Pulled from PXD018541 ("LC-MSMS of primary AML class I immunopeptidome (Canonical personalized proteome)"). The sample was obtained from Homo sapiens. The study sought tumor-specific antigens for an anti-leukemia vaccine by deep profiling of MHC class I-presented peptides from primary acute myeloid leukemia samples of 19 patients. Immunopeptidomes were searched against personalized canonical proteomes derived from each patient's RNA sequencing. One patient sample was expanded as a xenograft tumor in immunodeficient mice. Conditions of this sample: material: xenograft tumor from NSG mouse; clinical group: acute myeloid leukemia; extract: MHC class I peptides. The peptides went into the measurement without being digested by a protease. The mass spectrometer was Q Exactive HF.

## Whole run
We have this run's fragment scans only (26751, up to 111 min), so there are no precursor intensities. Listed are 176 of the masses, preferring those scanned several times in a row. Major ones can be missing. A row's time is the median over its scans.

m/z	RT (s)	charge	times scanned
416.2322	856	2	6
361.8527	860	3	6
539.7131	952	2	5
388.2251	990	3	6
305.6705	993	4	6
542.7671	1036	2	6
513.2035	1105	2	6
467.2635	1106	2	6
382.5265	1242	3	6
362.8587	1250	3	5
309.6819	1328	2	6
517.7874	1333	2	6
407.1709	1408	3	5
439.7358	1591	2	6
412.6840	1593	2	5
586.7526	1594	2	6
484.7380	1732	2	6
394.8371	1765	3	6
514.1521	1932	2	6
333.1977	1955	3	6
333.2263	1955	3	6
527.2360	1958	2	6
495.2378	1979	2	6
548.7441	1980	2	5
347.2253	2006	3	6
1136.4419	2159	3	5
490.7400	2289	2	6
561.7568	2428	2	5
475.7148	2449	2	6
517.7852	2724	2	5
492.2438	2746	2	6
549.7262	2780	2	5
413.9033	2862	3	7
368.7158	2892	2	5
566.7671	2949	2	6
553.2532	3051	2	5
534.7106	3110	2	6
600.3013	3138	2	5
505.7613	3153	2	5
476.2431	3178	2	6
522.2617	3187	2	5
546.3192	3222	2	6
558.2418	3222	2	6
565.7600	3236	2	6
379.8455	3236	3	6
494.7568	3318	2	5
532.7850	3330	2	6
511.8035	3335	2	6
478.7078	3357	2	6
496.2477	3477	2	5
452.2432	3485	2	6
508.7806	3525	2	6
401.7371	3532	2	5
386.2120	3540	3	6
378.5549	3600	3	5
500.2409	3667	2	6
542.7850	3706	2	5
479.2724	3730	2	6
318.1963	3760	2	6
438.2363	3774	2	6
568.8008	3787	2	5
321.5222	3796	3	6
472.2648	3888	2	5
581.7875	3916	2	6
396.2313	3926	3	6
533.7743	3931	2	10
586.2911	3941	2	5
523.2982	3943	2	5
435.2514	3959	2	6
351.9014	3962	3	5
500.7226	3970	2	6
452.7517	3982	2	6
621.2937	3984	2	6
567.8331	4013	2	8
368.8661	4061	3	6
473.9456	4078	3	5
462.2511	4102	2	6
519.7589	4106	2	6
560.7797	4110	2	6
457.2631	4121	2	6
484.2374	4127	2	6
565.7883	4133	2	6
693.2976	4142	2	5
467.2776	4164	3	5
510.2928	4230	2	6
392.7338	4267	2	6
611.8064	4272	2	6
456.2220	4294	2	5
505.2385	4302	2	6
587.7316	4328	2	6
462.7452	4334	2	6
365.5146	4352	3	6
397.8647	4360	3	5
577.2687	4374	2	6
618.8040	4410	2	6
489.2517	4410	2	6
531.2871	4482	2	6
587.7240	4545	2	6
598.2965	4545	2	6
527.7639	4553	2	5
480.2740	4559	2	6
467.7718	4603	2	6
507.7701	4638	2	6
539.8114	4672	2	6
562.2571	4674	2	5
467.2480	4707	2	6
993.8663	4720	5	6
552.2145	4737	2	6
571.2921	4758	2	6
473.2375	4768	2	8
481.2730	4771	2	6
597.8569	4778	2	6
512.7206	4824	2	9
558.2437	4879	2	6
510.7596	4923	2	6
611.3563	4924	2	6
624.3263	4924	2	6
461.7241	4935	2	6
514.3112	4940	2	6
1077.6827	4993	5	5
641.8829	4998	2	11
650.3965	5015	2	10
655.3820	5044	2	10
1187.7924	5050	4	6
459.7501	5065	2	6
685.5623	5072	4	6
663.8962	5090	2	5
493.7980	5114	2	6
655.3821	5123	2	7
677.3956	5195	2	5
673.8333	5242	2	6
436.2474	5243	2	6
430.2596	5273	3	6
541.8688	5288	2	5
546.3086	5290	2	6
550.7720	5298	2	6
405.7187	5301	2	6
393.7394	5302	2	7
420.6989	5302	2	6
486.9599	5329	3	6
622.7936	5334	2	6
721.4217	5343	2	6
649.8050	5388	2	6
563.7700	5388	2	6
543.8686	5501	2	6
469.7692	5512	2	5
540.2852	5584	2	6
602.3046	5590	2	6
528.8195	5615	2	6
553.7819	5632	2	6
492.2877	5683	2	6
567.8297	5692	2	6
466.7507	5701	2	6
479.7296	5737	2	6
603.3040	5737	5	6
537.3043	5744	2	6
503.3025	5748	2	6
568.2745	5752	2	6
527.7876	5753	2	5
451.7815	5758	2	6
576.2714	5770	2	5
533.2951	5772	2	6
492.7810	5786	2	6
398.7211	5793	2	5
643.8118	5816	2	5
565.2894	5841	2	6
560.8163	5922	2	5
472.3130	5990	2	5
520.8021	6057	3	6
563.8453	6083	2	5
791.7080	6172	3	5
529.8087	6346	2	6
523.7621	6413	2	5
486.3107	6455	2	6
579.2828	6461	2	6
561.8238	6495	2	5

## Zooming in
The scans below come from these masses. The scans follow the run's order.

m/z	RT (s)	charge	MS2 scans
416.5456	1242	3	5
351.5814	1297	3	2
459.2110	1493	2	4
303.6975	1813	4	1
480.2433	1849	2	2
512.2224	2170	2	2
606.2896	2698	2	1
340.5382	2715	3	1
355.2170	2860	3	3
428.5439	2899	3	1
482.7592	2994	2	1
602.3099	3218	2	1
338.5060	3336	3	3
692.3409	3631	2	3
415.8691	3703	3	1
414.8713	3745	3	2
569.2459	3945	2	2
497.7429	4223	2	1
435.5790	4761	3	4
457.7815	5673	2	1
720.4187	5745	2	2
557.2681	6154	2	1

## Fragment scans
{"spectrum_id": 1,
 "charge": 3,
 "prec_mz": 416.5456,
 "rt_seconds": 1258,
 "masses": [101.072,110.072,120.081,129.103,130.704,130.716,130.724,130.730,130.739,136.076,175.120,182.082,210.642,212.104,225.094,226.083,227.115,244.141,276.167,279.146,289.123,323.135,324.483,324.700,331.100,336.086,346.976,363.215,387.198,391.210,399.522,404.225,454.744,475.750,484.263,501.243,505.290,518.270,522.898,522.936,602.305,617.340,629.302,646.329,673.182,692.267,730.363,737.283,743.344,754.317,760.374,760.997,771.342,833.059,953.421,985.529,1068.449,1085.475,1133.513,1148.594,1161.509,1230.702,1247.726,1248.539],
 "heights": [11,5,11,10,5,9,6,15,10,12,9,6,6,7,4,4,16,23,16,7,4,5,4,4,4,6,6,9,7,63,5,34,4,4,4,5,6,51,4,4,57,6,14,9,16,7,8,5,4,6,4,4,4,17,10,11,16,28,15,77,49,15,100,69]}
Proposed peptide: SRFPNQNQTR
ID confidence: confident, 99%
Peaks accounted for: 391.210 [b(3)] | 602.305 [b(5)] | 518.270 [y(4)] | 404.225 [y(3)] | 244.141 [b(2)] | 227.115 [b(2)-NH3] | 276.167 [y(2)] | 629.302 [y(5)-NH3] | 120.081 [imm(F)] | 101.072 [imm(Q)] | 646.329 [y(5)] | 175.120 [y(1)] | 363.215 [a(3)] | 730.363 [b(6)] | 387.198 [y(3)-NH3] | 501.243 [y(4)-NH3] | 760.374 [y(6)] | 743.344 [y(6)-NH3]

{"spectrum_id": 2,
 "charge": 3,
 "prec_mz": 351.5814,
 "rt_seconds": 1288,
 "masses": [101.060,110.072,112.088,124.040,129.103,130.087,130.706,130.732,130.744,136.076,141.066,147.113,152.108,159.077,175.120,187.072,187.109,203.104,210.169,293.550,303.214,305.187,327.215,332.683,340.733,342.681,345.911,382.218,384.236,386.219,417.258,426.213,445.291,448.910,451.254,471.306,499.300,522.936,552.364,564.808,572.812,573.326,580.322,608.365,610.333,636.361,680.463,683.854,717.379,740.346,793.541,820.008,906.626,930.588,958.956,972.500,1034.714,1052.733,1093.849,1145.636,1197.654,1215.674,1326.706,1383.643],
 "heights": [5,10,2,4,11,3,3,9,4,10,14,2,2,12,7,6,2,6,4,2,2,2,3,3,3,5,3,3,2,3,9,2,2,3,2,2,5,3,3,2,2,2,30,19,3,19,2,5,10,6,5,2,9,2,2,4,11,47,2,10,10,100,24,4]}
Proposed peptide: ARVPKKILK
ID confidence: fairly confident, 90%
Peaks accounted for: 1052.733 [precursor] | 129.103 [y(1)-H2O] | 906.626 [b(8)] | 793.541 [b(7)] | 552.364 [b(5)] | 345.911 [precursor-NH3+++] | 340.733 [b(6)++] | 327.215 [b(3)] | 130.087 [y(1)-NH3] | 147.113 [y(1)] | 680.463 [b(6)] | 112.088 [imm(R-NH3)]

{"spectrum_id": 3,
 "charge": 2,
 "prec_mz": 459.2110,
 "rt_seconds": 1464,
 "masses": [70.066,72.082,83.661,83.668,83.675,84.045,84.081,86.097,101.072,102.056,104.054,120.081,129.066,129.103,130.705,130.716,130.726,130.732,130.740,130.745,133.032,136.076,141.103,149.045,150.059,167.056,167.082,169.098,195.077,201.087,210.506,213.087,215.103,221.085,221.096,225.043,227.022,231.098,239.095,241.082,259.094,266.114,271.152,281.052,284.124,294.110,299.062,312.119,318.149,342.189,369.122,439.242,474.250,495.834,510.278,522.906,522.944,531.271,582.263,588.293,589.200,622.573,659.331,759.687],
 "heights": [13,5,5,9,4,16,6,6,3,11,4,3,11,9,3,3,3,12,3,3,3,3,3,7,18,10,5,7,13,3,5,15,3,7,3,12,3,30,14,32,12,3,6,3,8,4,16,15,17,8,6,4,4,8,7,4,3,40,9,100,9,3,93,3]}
Proposed peptide: EEAGGRPAM
ID confidence: confident, 99%
Peaks accounted for: 588.293 [y(6)] | 659.331 [y(7)] | 531.271 [y(5)] | 241.082 [b(2)-H2O] | 231.098 [a(2)] | 150.059 [y(1)] | 318.149 [y(3)] | 84.045 [imm(E-H2O)] | 312.119 [b(3)-H2O] | 70.066 [imm(P)] | 259.094 [b(2)] | 129.066 [internal AG] | 102.056 [a(1)] | 582.263 [b(6)-H2O] | 342.189 [internal AGGR] | 169.098 [internal PA] | 271.152 [internal GGR] | 104.054 [imm(M)] | 474.250 [y(4)] | 101.072 [internal AG-CO] | 221.096 [y(2)] | 201.087 [internal EA] | 141.103 [internal PA-CO]

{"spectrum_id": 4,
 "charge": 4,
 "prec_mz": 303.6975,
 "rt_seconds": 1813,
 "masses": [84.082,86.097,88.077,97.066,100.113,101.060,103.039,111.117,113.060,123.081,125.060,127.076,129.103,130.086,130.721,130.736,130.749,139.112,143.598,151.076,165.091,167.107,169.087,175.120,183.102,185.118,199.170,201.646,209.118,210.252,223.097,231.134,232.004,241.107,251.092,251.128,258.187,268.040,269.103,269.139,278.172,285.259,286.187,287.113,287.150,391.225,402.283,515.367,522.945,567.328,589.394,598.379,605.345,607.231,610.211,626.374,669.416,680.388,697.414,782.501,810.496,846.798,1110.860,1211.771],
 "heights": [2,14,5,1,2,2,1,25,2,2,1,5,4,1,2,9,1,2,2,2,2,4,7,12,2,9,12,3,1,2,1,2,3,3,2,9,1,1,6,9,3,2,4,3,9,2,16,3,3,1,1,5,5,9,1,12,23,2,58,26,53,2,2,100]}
Proposed peptide: RRLEAALVKR
ID confidence: confident, 99%
Peaks accounted for: 1211.771 [precursor] | 697.414 [b(6)] | 810.496 [b(7)] | 782.501 [a(7)] | 669.416 [a(6)] | 402.283 [y(3)] | 86.097 [imm(L/I)] | 626.374 [b(5)] | 175.120 [y(1)] | 598.379 [a(5)] | 286.187 [y(2)-NH3] | 201.646 [y(3)++] | 278.172 [b(4)++] | 515.367 [y(4)] | 84.082 [imm(K-NH3)] | 143.598 [y(2)-NH3++] | 680.388 [b(6)-NH3] | 258.187 [y(4)++]

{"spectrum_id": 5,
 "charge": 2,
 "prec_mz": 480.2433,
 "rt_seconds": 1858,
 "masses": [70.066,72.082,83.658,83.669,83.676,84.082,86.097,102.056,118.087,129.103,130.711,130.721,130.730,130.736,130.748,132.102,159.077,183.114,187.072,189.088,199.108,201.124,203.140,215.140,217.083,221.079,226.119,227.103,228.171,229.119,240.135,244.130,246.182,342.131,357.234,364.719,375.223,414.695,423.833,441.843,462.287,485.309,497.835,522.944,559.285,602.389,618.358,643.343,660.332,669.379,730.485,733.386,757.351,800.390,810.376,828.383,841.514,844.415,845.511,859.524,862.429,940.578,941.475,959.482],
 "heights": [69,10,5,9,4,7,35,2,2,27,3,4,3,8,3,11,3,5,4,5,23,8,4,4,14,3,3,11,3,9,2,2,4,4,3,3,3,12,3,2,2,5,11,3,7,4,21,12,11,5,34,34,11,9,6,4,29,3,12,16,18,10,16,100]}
Proposed peptide: PEDARTSAL
ID confidence: tentative, 45%
Next best: PEDTGTRAL (doubtful, 35%)
Different peptides fit this precursor.
Peaks accounted for (best match): 959.482 [precursor] | 70.066 [imm(P)] | 86.097 [imm(L/I)] | 733.386 [y(7)] | 199.108 [a(2)] | 618.358 [y(6)] | 862.429 [y(8)] | 414.695 [b(8)++] | 132.102 [y(1)] | 227.103 [b(2)] | 757.351 [b(7)] | 800.390 [a(8)] | 810.376 [b(8)-H2O] | 342.131 [b(3)] | 828.383 [b(8)] | 203.140 [y(2)] | 844.415 [y(8)-H2O] | 102.056 [imm(E)]

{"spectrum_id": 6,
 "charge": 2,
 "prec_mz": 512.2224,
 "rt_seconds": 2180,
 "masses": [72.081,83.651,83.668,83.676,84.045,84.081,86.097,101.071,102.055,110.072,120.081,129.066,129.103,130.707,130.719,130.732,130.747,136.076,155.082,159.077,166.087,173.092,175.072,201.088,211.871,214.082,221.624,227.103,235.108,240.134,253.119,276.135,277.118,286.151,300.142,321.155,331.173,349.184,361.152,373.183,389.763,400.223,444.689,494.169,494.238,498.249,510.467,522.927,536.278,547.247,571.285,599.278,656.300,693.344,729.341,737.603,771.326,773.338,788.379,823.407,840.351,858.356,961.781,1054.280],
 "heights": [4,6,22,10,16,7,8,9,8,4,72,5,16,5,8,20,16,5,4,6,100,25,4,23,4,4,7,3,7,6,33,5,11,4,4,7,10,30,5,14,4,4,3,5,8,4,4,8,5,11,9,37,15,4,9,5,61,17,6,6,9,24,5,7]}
Proposed peptide: RESPEGDSF
ID confidence: confident, 99%
Peaks accounted for: 166.087 [y(1)] | 120.081 [imm(F)] | 771.326 [b(7)] | 599.278 [b(5)] | 253.119 [y(2)] | 858.356 [b(8)] | 84.045 [imm(E-H2O)] | 656.300 [b(6)] | 373.183 [b(3)] | 840.351 [b(8)-H2O] | 571.285 [a(5)] | 102.055 [imm(E)] | 235.108 [y(2)-H2O] | 286.151 [b(2)] | 300.142 [b(5)++] | 227.103 [internal PE]

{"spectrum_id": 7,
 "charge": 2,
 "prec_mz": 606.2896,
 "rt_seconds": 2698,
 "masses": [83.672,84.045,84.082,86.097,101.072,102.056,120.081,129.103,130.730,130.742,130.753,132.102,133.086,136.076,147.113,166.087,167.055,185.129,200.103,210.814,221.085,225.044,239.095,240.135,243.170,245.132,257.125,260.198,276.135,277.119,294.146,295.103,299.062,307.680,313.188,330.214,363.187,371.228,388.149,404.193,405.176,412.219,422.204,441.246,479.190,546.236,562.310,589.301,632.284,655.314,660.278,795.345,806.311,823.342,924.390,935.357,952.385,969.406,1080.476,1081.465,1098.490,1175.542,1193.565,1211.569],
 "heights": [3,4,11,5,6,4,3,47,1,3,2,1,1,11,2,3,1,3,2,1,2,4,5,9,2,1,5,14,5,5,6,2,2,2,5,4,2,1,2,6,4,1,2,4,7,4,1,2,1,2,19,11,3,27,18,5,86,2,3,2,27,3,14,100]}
Proposed peptide: REMENYEKI
ID confidence: confident, 99%
Peaks accounted for: 1211.569 [precursor] | 952.385 [b(7)] | 823.342 [b(6)] | 660.278 [b(5)] | 924.390 [a(7)] | 260.198 [y(2)] | 136.076 [imm(Y)] | 84.082 [imm(K-NH3)] | 795.345 [a(6)] | 935.357 [b(7)-NH3] | 86.097 [imm(L/I)] | 546.236 [b(4)] | 102.056 [imm(E)] | 84.045 [imm(E-H2O)] | 806.311 [b(6)-NH3] | 1080.476 [b(8)] | 243.170 [y(2)-NH3] | 371.228 [y(3)-H2O] | 132.102 [y(1)] | 632.284 [a(5)]

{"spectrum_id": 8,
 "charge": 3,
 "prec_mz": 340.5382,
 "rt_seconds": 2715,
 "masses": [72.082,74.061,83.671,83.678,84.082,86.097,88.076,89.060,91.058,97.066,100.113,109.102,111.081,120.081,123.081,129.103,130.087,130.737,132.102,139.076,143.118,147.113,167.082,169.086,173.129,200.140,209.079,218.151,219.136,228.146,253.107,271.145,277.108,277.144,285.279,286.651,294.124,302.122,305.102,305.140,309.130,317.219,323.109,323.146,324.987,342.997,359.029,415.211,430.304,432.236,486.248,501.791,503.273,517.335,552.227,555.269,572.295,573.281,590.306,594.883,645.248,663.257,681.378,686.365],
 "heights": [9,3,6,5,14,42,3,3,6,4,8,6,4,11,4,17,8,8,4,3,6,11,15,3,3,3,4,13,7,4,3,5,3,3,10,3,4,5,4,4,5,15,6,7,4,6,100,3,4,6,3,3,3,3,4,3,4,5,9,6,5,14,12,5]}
Proposed peptide: QRFASIVAK
ID confidence: confident, 99%
Peaks accounted for: 86.097 [imm(L/I)] | 129.103 [y(1)-H2O] | 317.219 [y(3)] | 84.082 [imm(K-NH3)] | 218.151 [y(2)] | 120.081 [imm(F)] | 147.113 [y(1)] | 72.082 [imm(V)] | 590.306 [b(5)] | 130.087 [y(1)-NH3] | 432.236 [b(3)] | 573.281 [b(5)-NH3] | 686.365 [b(6)-NH3] | 572.295 [b(5)-H2O] | 430.304 [y(4)] | 503.273 [b(4)] | 517.335 [y(5)] | 74.061 [y(1)++] | 415.211 [b(3)-NH3] | 486.248 [b(4)-NH3] | 200.140 [y(2)-H2O] | 286.651 [b(5)-H2O++]

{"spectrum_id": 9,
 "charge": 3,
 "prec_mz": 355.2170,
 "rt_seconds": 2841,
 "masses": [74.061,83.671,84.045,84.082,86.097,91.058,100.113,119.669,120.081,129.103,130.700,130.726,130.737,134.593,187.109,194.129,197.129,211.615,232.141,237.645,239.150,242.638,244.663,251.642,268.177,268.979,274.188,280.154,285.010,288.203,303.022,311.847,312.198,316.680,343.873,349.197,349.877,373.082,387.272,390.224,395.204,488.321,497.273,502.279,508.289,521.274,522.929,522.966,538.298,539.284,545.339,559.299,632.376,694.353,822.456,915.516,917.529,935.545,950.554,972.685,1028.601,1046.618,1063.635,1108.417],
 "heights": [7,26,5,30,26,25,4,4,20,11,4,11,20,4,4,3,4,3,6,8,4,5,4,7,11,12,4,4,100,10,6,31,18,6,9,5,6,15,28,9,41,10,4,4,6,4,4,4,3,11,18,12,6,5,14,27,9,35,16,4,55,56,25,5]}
Proposed peptide: KRFSGTVRL
ID confidence: confident, 99%
Peaks accounted for: 935.545 [y(8)] | 84.082 [imm(K-NH3)] | 387.272 [y(3)] | 915.516 [b(8)-NH3] | 86.097 [imm(L/I)] | 1063.635 [precursor] | 120.081 [imm(F)] | 545.339 [y(5)] | 559.299 [b(5)-NH3] | 268.177 [b(2)-NH3] | 488.321 [y(4)] | 288.203 [y(2)] | 917.529 [y(8)-H2O] | 390.224 [y(7)++] | 251.642 [b(4)-NH3++] | 74.061 [imm(T)] | 632.376 [y(6)] | 502.279 [b(4)-NH3] | 134.593 [b(2)-NH3++] | 280.154 [b(5)-NH3++] | 244.663 [y(4)++]

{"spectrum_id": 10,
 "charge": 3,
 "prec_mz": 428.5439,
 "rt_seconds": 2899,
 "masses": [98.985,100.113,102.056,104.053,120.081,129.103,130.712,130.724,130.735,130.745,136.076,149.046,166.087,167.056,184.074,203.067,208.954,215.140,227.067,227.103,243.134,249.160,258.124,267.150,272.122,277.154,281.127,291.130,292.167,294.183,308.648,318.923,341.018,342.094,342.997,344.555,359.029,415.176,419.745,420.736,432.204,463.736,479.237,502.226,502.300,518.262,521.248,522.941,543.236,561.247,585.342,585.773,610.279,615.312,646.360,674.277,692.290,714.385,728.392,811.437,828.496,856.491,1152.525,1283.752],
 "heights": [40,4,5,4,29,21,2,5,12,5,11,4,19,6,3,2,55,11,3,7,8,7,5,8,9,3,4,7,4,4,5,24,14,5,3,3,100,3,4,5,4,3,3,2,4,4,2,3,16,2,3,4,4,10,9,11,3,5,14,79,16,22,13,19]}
Proposed peptide: IEDDPEYKKF
ID confidence: confident, 99%
Peaks accounted for: 811.437 [y(6)] | 120.081 [imm(F)] | 166.087 [y(1)] | 1152.525 [y(9)-H2O] | 215.140 [a(2)] | 136.076 [imm(Y)] | 646.360 [internal PEYKK] | 243.134 [b(2)] | 714.385 [y(5)] | 102.056 [imm(E)] | 585.773 [y(9)++] | 518.262 [internal PEYK] | 294.183 [y(2)] | 463.736 [y(7)++] | 585.342 [y(4)] | 277.154 [y(2)-NH3] | 521.248 [y(8)++]

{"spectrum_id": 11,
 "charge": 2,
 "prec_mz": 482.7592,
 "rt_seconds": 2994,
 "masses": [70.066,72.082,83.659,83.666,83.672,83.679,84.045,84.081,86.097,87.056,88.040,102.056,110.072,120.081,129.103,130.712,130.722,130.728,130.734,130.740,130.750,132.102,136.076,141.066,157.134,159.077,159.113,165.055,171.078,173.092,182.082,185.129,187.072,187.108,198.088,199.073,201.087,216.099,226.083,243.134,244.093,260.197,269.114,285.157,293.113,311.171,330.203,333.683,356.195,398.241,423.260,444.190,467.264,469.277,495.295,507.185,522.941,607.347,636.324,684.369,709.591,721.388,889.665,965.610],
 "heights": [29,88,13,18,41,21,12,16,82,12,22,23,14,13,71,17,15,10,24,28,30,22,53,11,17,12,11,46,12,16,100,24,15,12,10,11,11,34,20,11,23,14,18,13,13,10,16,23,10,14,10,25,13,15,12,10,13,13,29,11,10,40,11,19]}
Proposed peptide: AVNALQSVY
ID confidence: fairly confident, 85%
Peaks accounted for: 182.082 [y(1)] | 72.082 [imm(V)] | 86.097 [imm(L/I)] | 136.076 [imm(Y)] | 469.277 [b(5)] | 398.241 [internal VNAL] | 285.157 [b(3)] | 84.045 [imm(Q-NH3)] | 87.056 [imm(N)] | 684.369 [b(7)] | 356.195 [b(4)]

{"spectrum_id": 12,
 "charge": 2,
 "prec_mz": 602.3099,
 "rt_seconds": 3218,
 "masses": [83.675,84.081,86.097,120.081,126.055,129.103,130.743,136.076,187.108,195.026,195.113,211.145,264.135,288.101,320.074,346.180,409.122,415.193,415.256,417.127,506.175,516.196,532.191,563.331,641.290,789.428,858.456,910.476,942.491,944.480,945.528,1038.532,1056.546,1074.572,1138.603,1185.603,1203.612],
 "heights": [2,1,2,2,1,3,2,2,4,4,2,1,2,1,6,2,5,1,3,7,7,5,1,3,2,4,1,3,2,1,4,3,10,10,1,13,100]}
Proposed peptide: EERPELRQF
ID confidence: confident, 99%
Peaks accounted for: 1203.612 [precursor] | 1074.572 [y(8)] | 789.428 [y(6)] | 945.528 [y(7)] | 910.476 [b(7)] | 1038.532 [b(8)] | 563.331 [y(4)] | 641.290 [b(5)] | 86.097 [imm(L/I)] | 120.081 [imm(F)] | 415.193 [b(3)]

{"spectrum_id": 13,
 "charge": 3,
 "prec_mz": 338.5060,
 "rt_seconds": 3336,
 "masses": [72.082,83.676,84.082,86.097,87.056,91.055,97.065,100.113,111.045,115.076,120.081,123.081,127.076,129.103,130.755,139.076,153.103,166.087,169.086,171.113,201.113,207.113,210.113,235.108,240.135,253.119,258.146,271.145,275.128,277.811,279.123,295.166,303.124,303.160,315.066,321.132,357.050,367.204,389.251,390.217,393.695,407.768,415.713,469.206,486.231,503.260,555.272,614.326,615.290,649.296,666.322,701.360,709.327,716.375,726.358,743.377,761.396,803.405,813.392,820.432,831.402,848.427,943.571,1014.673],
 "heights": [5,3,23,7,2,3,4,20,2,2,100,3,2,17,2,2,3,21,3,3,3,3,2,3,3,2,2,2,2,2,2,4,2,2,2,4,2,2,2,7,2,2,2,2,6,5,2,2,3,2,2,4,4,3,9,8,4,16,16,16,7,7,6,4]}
Proposed peptide: KENGGKFSF
ID confidence: confident, 99%
Peaks accounted for: 120.081 [imm(F)] | 84.082 [imm(K-NH3)] | 166.087 [y(1)] | 820.432 [a(8)] | 848.427 [b(8)] | 831.402 [b(8)-NH3] | 390.217 [internal GGKF] | 486.231 [b(5)] | 761.396 [b(7)] | 240.135 [b(2)-H2O] | 235.108 [y(2)-H2O] | 415.713 [b(8)-H2O++] | 253.119 [y(2)] | 469.206 [b(5)-NH3] | 614.326 [b(6)] | 87.056 [imm(N)] | 258.146 [b(2)]

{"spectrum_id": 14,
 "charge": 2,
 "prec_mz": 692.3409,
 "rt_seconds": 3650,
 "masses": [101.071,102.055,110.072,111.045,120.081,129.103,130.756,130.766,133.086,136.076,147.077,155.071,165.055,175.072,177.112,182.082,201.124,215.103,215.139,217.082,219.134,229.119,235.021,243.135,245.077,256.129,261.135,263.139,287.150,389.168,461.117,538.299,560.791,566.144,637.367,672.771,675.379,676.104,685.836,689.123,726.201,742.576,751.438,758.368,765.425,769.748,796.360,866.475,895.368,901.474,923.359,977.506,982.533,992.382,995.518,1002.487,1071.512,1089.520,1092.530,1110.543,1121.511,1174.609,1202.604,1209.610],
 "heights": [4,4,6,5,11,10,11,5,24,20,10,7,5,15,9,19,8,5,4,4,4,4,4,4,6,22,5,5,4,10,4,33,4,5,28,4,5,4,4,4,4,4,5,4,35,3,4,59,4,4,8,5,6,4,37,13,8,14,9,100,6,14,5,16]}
Proposed peptide: SSVDETQVRSLY
ID confidence: confident, 99%
Peaks accounted for: 1110.543 [y(9)] | 866.475 [y(7)] | 995.518 [y(8)] | 765.425 [y(6)] | 538.299 [y(4)] | 637.367 [y(5)] | 256.129 [b(3)-H2O] | 136.076 [imm(Y)] | 182.082 [y(1)] | 1209.610 [y(10)] | 175.072 [b(2)] | 1089.520 [b(10)] | 1174.609 [a(11)] | 1002.487 [b(9)] | 147.077 [a(2)] | 389.168 [b(4)] | 1092.530 [y(9)-H2O] | 201.124 [internal SL] | 1071.512 [b(10)-H2O] | 245.077 [internal DE] | 215.103 [internal VD] | 977.506 [y(8)-H2O] | 1202.604 [b(11)] | 217.082 [internal DE-CO] | 102.055 [imm(E)] | 101.071 [imm(Q)]

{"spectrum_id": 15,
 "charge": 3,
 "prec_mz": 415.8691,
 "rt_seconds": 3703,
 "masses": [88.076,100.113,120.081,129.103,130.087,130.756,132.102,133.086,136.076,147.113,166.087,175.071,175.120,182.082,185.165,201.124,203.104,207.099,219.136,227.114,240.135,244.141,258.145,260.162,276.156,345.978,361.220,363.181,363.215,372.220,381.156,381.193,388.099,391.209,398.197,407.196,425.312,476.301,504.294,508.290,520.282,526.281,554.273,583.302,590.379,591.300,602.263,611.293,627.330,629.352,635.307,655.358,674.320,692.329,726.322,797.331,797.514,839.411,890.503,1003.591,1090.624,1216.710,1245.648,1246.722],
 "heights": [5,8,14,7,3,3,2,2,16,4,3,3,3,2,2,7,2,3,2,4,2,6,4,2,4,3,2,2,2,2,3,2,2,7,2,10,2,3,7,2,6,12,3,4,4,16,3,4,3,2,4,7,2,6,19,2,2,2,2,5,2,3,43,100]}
Proposed peptide: SRFYGDLMEK
ID confidence: confident, 99%
Peaks accounted for: 726.322 [b(6)] | 136.076 [imm(Y)] | 120.081 [imm(F)] | 526.281 [a(4)] | 407.196 [y(3)] | 129.103 [y(1)-H2O] | 391.209 [b(3)] | 692.329 [y(6)] | 520.282 [y(4)] | 244.141 [b(2)] | 227.114 [b(2)-NH3] | 258.145 [y(2)-H2O] | 147.113 [y(1)] | 611.293 [b(5)] | 583.302 [a(5)] | 276.156 [y(2)] | 635.307 [y(5)] | 554.273 [b(4)] | 130.087 [y(1)-NH3] | 363.215 [a(3)] | 839.411 [b(7)] | 674.320 [y(6)-H2O]

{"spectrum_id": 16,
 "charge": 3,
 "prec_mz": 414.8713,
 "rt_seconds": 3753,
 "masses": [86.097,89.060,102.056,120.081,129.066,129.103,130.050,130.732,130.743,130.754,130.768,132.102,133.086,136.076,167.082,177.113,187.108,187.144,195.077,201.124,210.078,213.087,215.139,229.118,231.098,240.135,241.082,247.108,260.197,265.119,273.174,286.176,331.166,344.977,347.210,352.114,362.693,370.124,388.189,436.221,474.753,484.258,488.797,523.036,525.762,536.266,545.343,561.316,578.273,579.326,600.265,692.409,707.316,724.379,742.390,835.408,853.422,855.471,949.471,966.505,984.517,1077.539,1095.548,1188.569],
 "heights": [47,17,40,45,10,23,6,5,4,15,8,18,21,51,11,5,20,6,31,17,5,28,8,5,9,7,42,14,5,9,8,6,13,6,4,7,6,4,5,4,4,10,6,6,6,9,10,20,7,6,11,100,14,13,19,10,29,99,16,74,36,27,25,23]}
Proposed peptide: EEEYFREKL
ID confidence: confident, 99%
Peaks accounted for: 692.409 [y(5)] | 855.471 [y(6)] | 966.505 [y(7)-H2O] | 136.076 [imm(Y)] | 86.097 [imm(L/I)] | 120.081 [imm(F)] | 241.082 [b(2)-H2O] | 102.056 [a(1)] | 984.517 [y(7)] | 1095.548 [y(8)-H2O] | 561.316 [internal FREK] | 132.102 [y(1)] | 545.343 [y(4)] | 231.098 [a(2)] | 273.174 [y(4)++] | 260.197 [y(2)] | 370.124 [b(3)-H2O]

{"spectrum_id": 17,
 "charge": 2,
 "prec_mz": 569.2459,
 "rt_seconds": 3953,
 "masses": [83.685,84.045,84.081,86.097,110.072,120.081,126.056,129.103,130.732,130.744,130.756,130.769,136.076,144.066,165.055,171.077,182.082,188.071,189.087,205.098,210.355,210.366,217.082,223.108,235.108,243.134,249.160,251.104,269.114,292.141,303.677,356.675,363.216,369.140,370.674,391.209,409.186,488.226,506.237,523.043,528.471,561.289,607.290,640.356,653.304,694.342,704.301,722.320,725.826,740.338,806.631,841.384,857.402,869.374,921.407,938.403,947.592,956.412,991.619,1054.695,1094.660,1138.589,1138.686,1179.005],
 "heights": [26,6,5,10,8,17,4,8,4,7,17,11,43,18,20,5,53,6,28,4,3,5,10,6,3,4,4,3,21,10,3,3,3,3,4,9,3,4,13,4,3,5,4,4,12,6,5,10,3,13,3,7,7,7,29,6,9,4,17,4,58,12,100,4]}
Proposed peptide: DTPGHVDFSY
ID confidence: confident, 99%
Peaks accounted for: 182.082 [y(1)] | 136.076 [imm(Y)] | 921.407 [y(8)] | 189.087 [a(2)] | 269.114 [y(2)] | 120.081 [imm(F)] | 506.237 [internal PGHVD] | 653.304 [internal PGHVDF] | 217.082 [b(2)] | 722.320 [b(7)] | 292.141 [internal PGH] | 391.209 [internal PGHV] | 110.072 [imm(H)] | 869.374 [b(8)] | 841.384 [a(8)] | 938.403 [b(9)-H2O] | 704.301 [b(7)-H2O] | 607.290 [b(6)] | 956.412 [b(9)] | 251.104 [y(2)-H2O] | 409.186 [internal GHVD]

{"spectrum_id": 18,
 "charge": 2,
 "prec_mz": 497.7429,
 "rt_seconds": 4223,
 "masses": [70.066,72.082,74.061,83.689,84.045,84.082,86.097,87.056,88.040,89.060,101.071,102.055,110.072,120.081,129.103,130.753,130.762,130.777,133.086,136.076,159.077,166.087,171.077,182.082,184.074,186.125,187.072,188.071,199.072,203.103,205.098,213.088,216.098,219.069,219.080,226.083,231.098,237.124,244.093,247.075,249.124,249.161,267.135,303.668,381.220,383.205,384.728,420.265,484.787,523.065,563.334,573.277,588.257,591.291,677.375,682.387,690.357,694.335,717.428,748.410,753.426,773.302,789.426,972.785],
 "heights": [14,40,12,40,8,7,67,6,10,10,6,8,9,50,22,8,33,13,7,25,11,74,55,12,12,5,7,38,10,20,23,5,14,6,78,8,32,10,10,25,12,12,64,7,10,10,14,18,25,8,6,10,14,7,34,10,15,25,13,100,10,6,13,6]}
Proposed peptide: DMANRIGAF
ID confidence: confident, 99%
Peaks accounted for: 748.410 [y(7)] | 219.080 [a(2)] | 166.087 [y(1)] | 86.097 [imm(L/I)] | 120.081 [imm(F)] | 677.375 [y(6)] | 247.075 [b(2)] | 588.257 [b(5)] | 88.040 [a(1)] | 237.124 [y(2)] | 87.056 [imm(N)] | 563.334 [y(5)]

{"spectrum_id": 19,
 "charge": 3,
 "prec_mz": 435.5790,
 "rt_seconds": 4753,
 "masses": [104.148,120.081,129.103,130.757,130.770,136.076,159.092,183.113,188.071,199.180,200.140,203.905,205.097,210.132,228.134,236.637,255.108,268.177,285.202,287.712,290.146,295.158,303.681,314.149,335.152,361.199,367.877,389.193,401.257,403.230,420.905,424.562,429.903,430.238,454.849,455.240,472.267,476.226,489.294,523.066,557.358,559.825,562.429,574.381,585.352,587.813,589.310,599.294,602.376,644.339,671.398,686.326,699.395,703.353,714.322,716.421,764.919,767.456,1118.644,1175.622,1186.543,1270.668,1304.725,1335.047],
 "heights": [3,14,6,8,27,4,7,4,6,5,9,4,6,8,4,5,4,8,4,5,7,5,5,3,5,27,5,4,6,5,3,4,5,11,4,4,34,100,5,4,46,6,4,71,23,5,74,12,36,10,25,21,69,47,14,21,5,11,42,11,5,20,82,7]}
Proposed peptide: KRFGLNIDRW
ID confidence: confident, 99%
Peaks accounted for: 476.226 [y(3)] | 1304.725 [precursor] | 589.310 [y(4)] | 574.381 [a(5)] | 699.395 [b(6)-NH3] | 703.353 [y(5)] | 602.376 [b(5)] | 472.267 [b(4)-NH3] | 361.199 [y(2)] | 585.352 [b(5)-NH3] | 686.326 [y(5)-NH3] | 716.421 [b(6)] | 120.081 [imm(F)] | 200.140 [internal LN-CO] | 268.177 [b(2)-NH3] | 159.092 [imm(W)] | 205.097 [y(1)] | 429.903 [precursor-NH3+++] | 236.637 [b(4)-NH3++] | 489.294 [b(4)] | 295.158 [y(4)++] | 285.202 [b(2)] | 228.134 [internal LN]

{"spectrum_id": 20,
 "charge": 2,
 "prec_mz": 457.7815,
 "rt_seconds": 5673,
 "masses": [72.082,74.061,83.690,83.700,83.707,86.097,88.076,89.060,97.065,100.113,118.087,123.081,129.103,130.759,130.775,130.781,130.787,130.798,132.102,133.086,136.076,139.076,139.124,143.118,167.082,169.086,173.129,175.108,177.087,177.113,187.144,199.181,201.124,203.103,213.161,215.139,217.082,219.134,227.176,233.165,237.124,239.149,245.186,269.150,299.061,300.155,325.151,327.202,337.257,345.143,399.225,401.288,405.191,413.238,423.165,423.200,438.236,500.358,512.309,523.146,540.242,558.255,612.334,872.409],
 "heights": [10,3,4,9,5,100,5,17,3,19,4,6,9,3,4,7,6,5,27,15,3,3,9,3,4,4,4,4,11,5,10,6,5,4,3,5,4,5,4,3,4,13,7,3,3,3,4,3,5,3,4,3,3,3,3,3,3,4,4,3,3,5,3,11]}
Proposed peptide: AEVILGSII
ID confidence: doubtful, 35%
Next best: LGEVLALSL (doubtful, 15%)
Different peptides fit this precursor.
Peaks accounted for (best match): 86.097 [imm(L/I)] | 132.102 [y(1)] | 72.082 [imm(V)] | 245.186 [y(2)] | 227.176 [y(2)-H2O] | 300.155 [b(3)] | 413.238 [b(4)]

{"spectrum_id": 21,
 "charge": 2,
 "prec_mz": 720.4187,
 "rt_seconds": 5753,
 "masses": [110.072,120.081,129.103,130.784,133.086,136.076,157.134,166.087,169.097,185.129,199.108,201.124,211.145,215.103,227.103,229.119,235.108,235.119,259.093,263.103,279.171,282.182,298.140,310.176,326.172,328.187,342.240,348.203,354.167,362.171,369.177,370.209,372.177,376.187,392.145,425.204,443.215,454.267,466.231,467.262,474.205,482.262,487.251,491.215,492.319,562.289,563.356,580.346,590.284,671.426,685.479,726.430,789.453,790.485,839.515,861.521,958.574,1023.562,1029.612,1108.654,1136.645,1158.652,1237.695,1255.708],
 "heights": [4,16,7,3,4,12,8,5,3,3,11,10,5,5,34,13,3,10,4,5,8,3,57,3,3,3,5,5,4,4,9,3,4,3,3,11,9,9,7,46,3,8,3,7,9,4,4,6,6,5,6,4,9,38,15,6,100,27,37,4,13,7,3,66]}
Proposed peptide: ALPEAPAPLLPHIT
ID confidence: confident, 99%
Peaks accounted for: 958.574 [y(9)] | 1255.708 [y(12)] | 298.140 [internal PEA] | 467.262 [y(4)] | 790.485 [y(7)] | 1029.612 [y(10)] | 227.103 [internal PE] | 199.108 [internal PE-CO] | 235.119 [internal PH] | 454.267 [a(5)] | 492.319 [internal PAPLL] | 369.177 [internal EAPA] | 482.262 [b(5)] | 157.134 [a(2)] | 466.231 [internal PEAPA] | 1158.652 [y(11)] | 861.521 [y(8)] | 580.346 [y(5)] | 671.426 [internal PLLPHI] | 211.145 [internal LP] | 348.203 [internal LPH] | 110.072 [imm(H)] | 185.129 [b(2)] | 169.097 [internal AP] | 1237.695 [y(12)-H2O] | 370.209 [y(3)] | 282.182 [b(3)]

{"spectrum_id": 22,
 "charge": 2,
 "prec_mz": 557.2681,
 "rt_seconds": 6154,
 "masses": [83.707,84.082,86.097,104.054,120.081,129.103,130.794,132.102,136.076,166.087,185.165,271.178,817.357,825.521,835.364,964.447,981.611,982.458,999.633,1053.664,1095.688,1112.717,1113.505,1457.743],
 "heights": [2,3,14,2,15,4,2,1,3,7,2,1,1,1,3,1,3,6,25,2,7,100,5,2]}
Proposed peptide: MEKPDFSLF
ID confidence: fairly confident, 90%
Peaks accounted for: 120.081 [imm(F)] | 86.097 [imm(L/I)] | 166.087 [y(1)] | 835.364 [b(7)] | 84.082 [imm(K-NH3)] | 104.054 [imm(M)] | 817.357 [b(7)-H2O]

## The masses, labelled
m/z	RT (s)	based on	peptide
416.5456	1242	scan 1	SRFPNQNQTR
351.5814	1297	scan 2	ARVPKKILK
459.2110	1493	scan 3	EEAGGRPAM
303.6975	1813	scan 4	RRLEAALVKR
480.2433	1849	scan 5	PEDARTSAL (only a guess)
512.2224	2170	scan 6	RESPEGDSF
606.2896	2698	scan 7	REMENYEKI
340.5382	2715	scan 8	QRFASIVAK
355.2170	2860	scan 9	KRFSGTVRL
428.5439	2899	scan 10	IEDDPEYKKF
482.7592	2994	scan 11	AVNALQSVY
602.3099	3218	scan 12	EERPELRQF
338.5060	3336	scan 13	KENGGKFSF
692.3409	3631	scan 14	SSVDETQVRSLY
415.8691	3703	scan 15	SRFYGDLMEK
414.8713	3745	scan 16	EEEYFREKL
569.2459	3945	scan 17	DTPGHVDFSY
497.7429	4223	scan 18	DMANRIGAF
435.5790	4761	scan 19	KRFGLNIDRW
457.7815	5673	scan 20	AEVILGSII (only a guess)
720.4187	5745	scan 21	ALPEAPAPLLPHIT
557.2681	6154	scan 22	MEKPDFSLF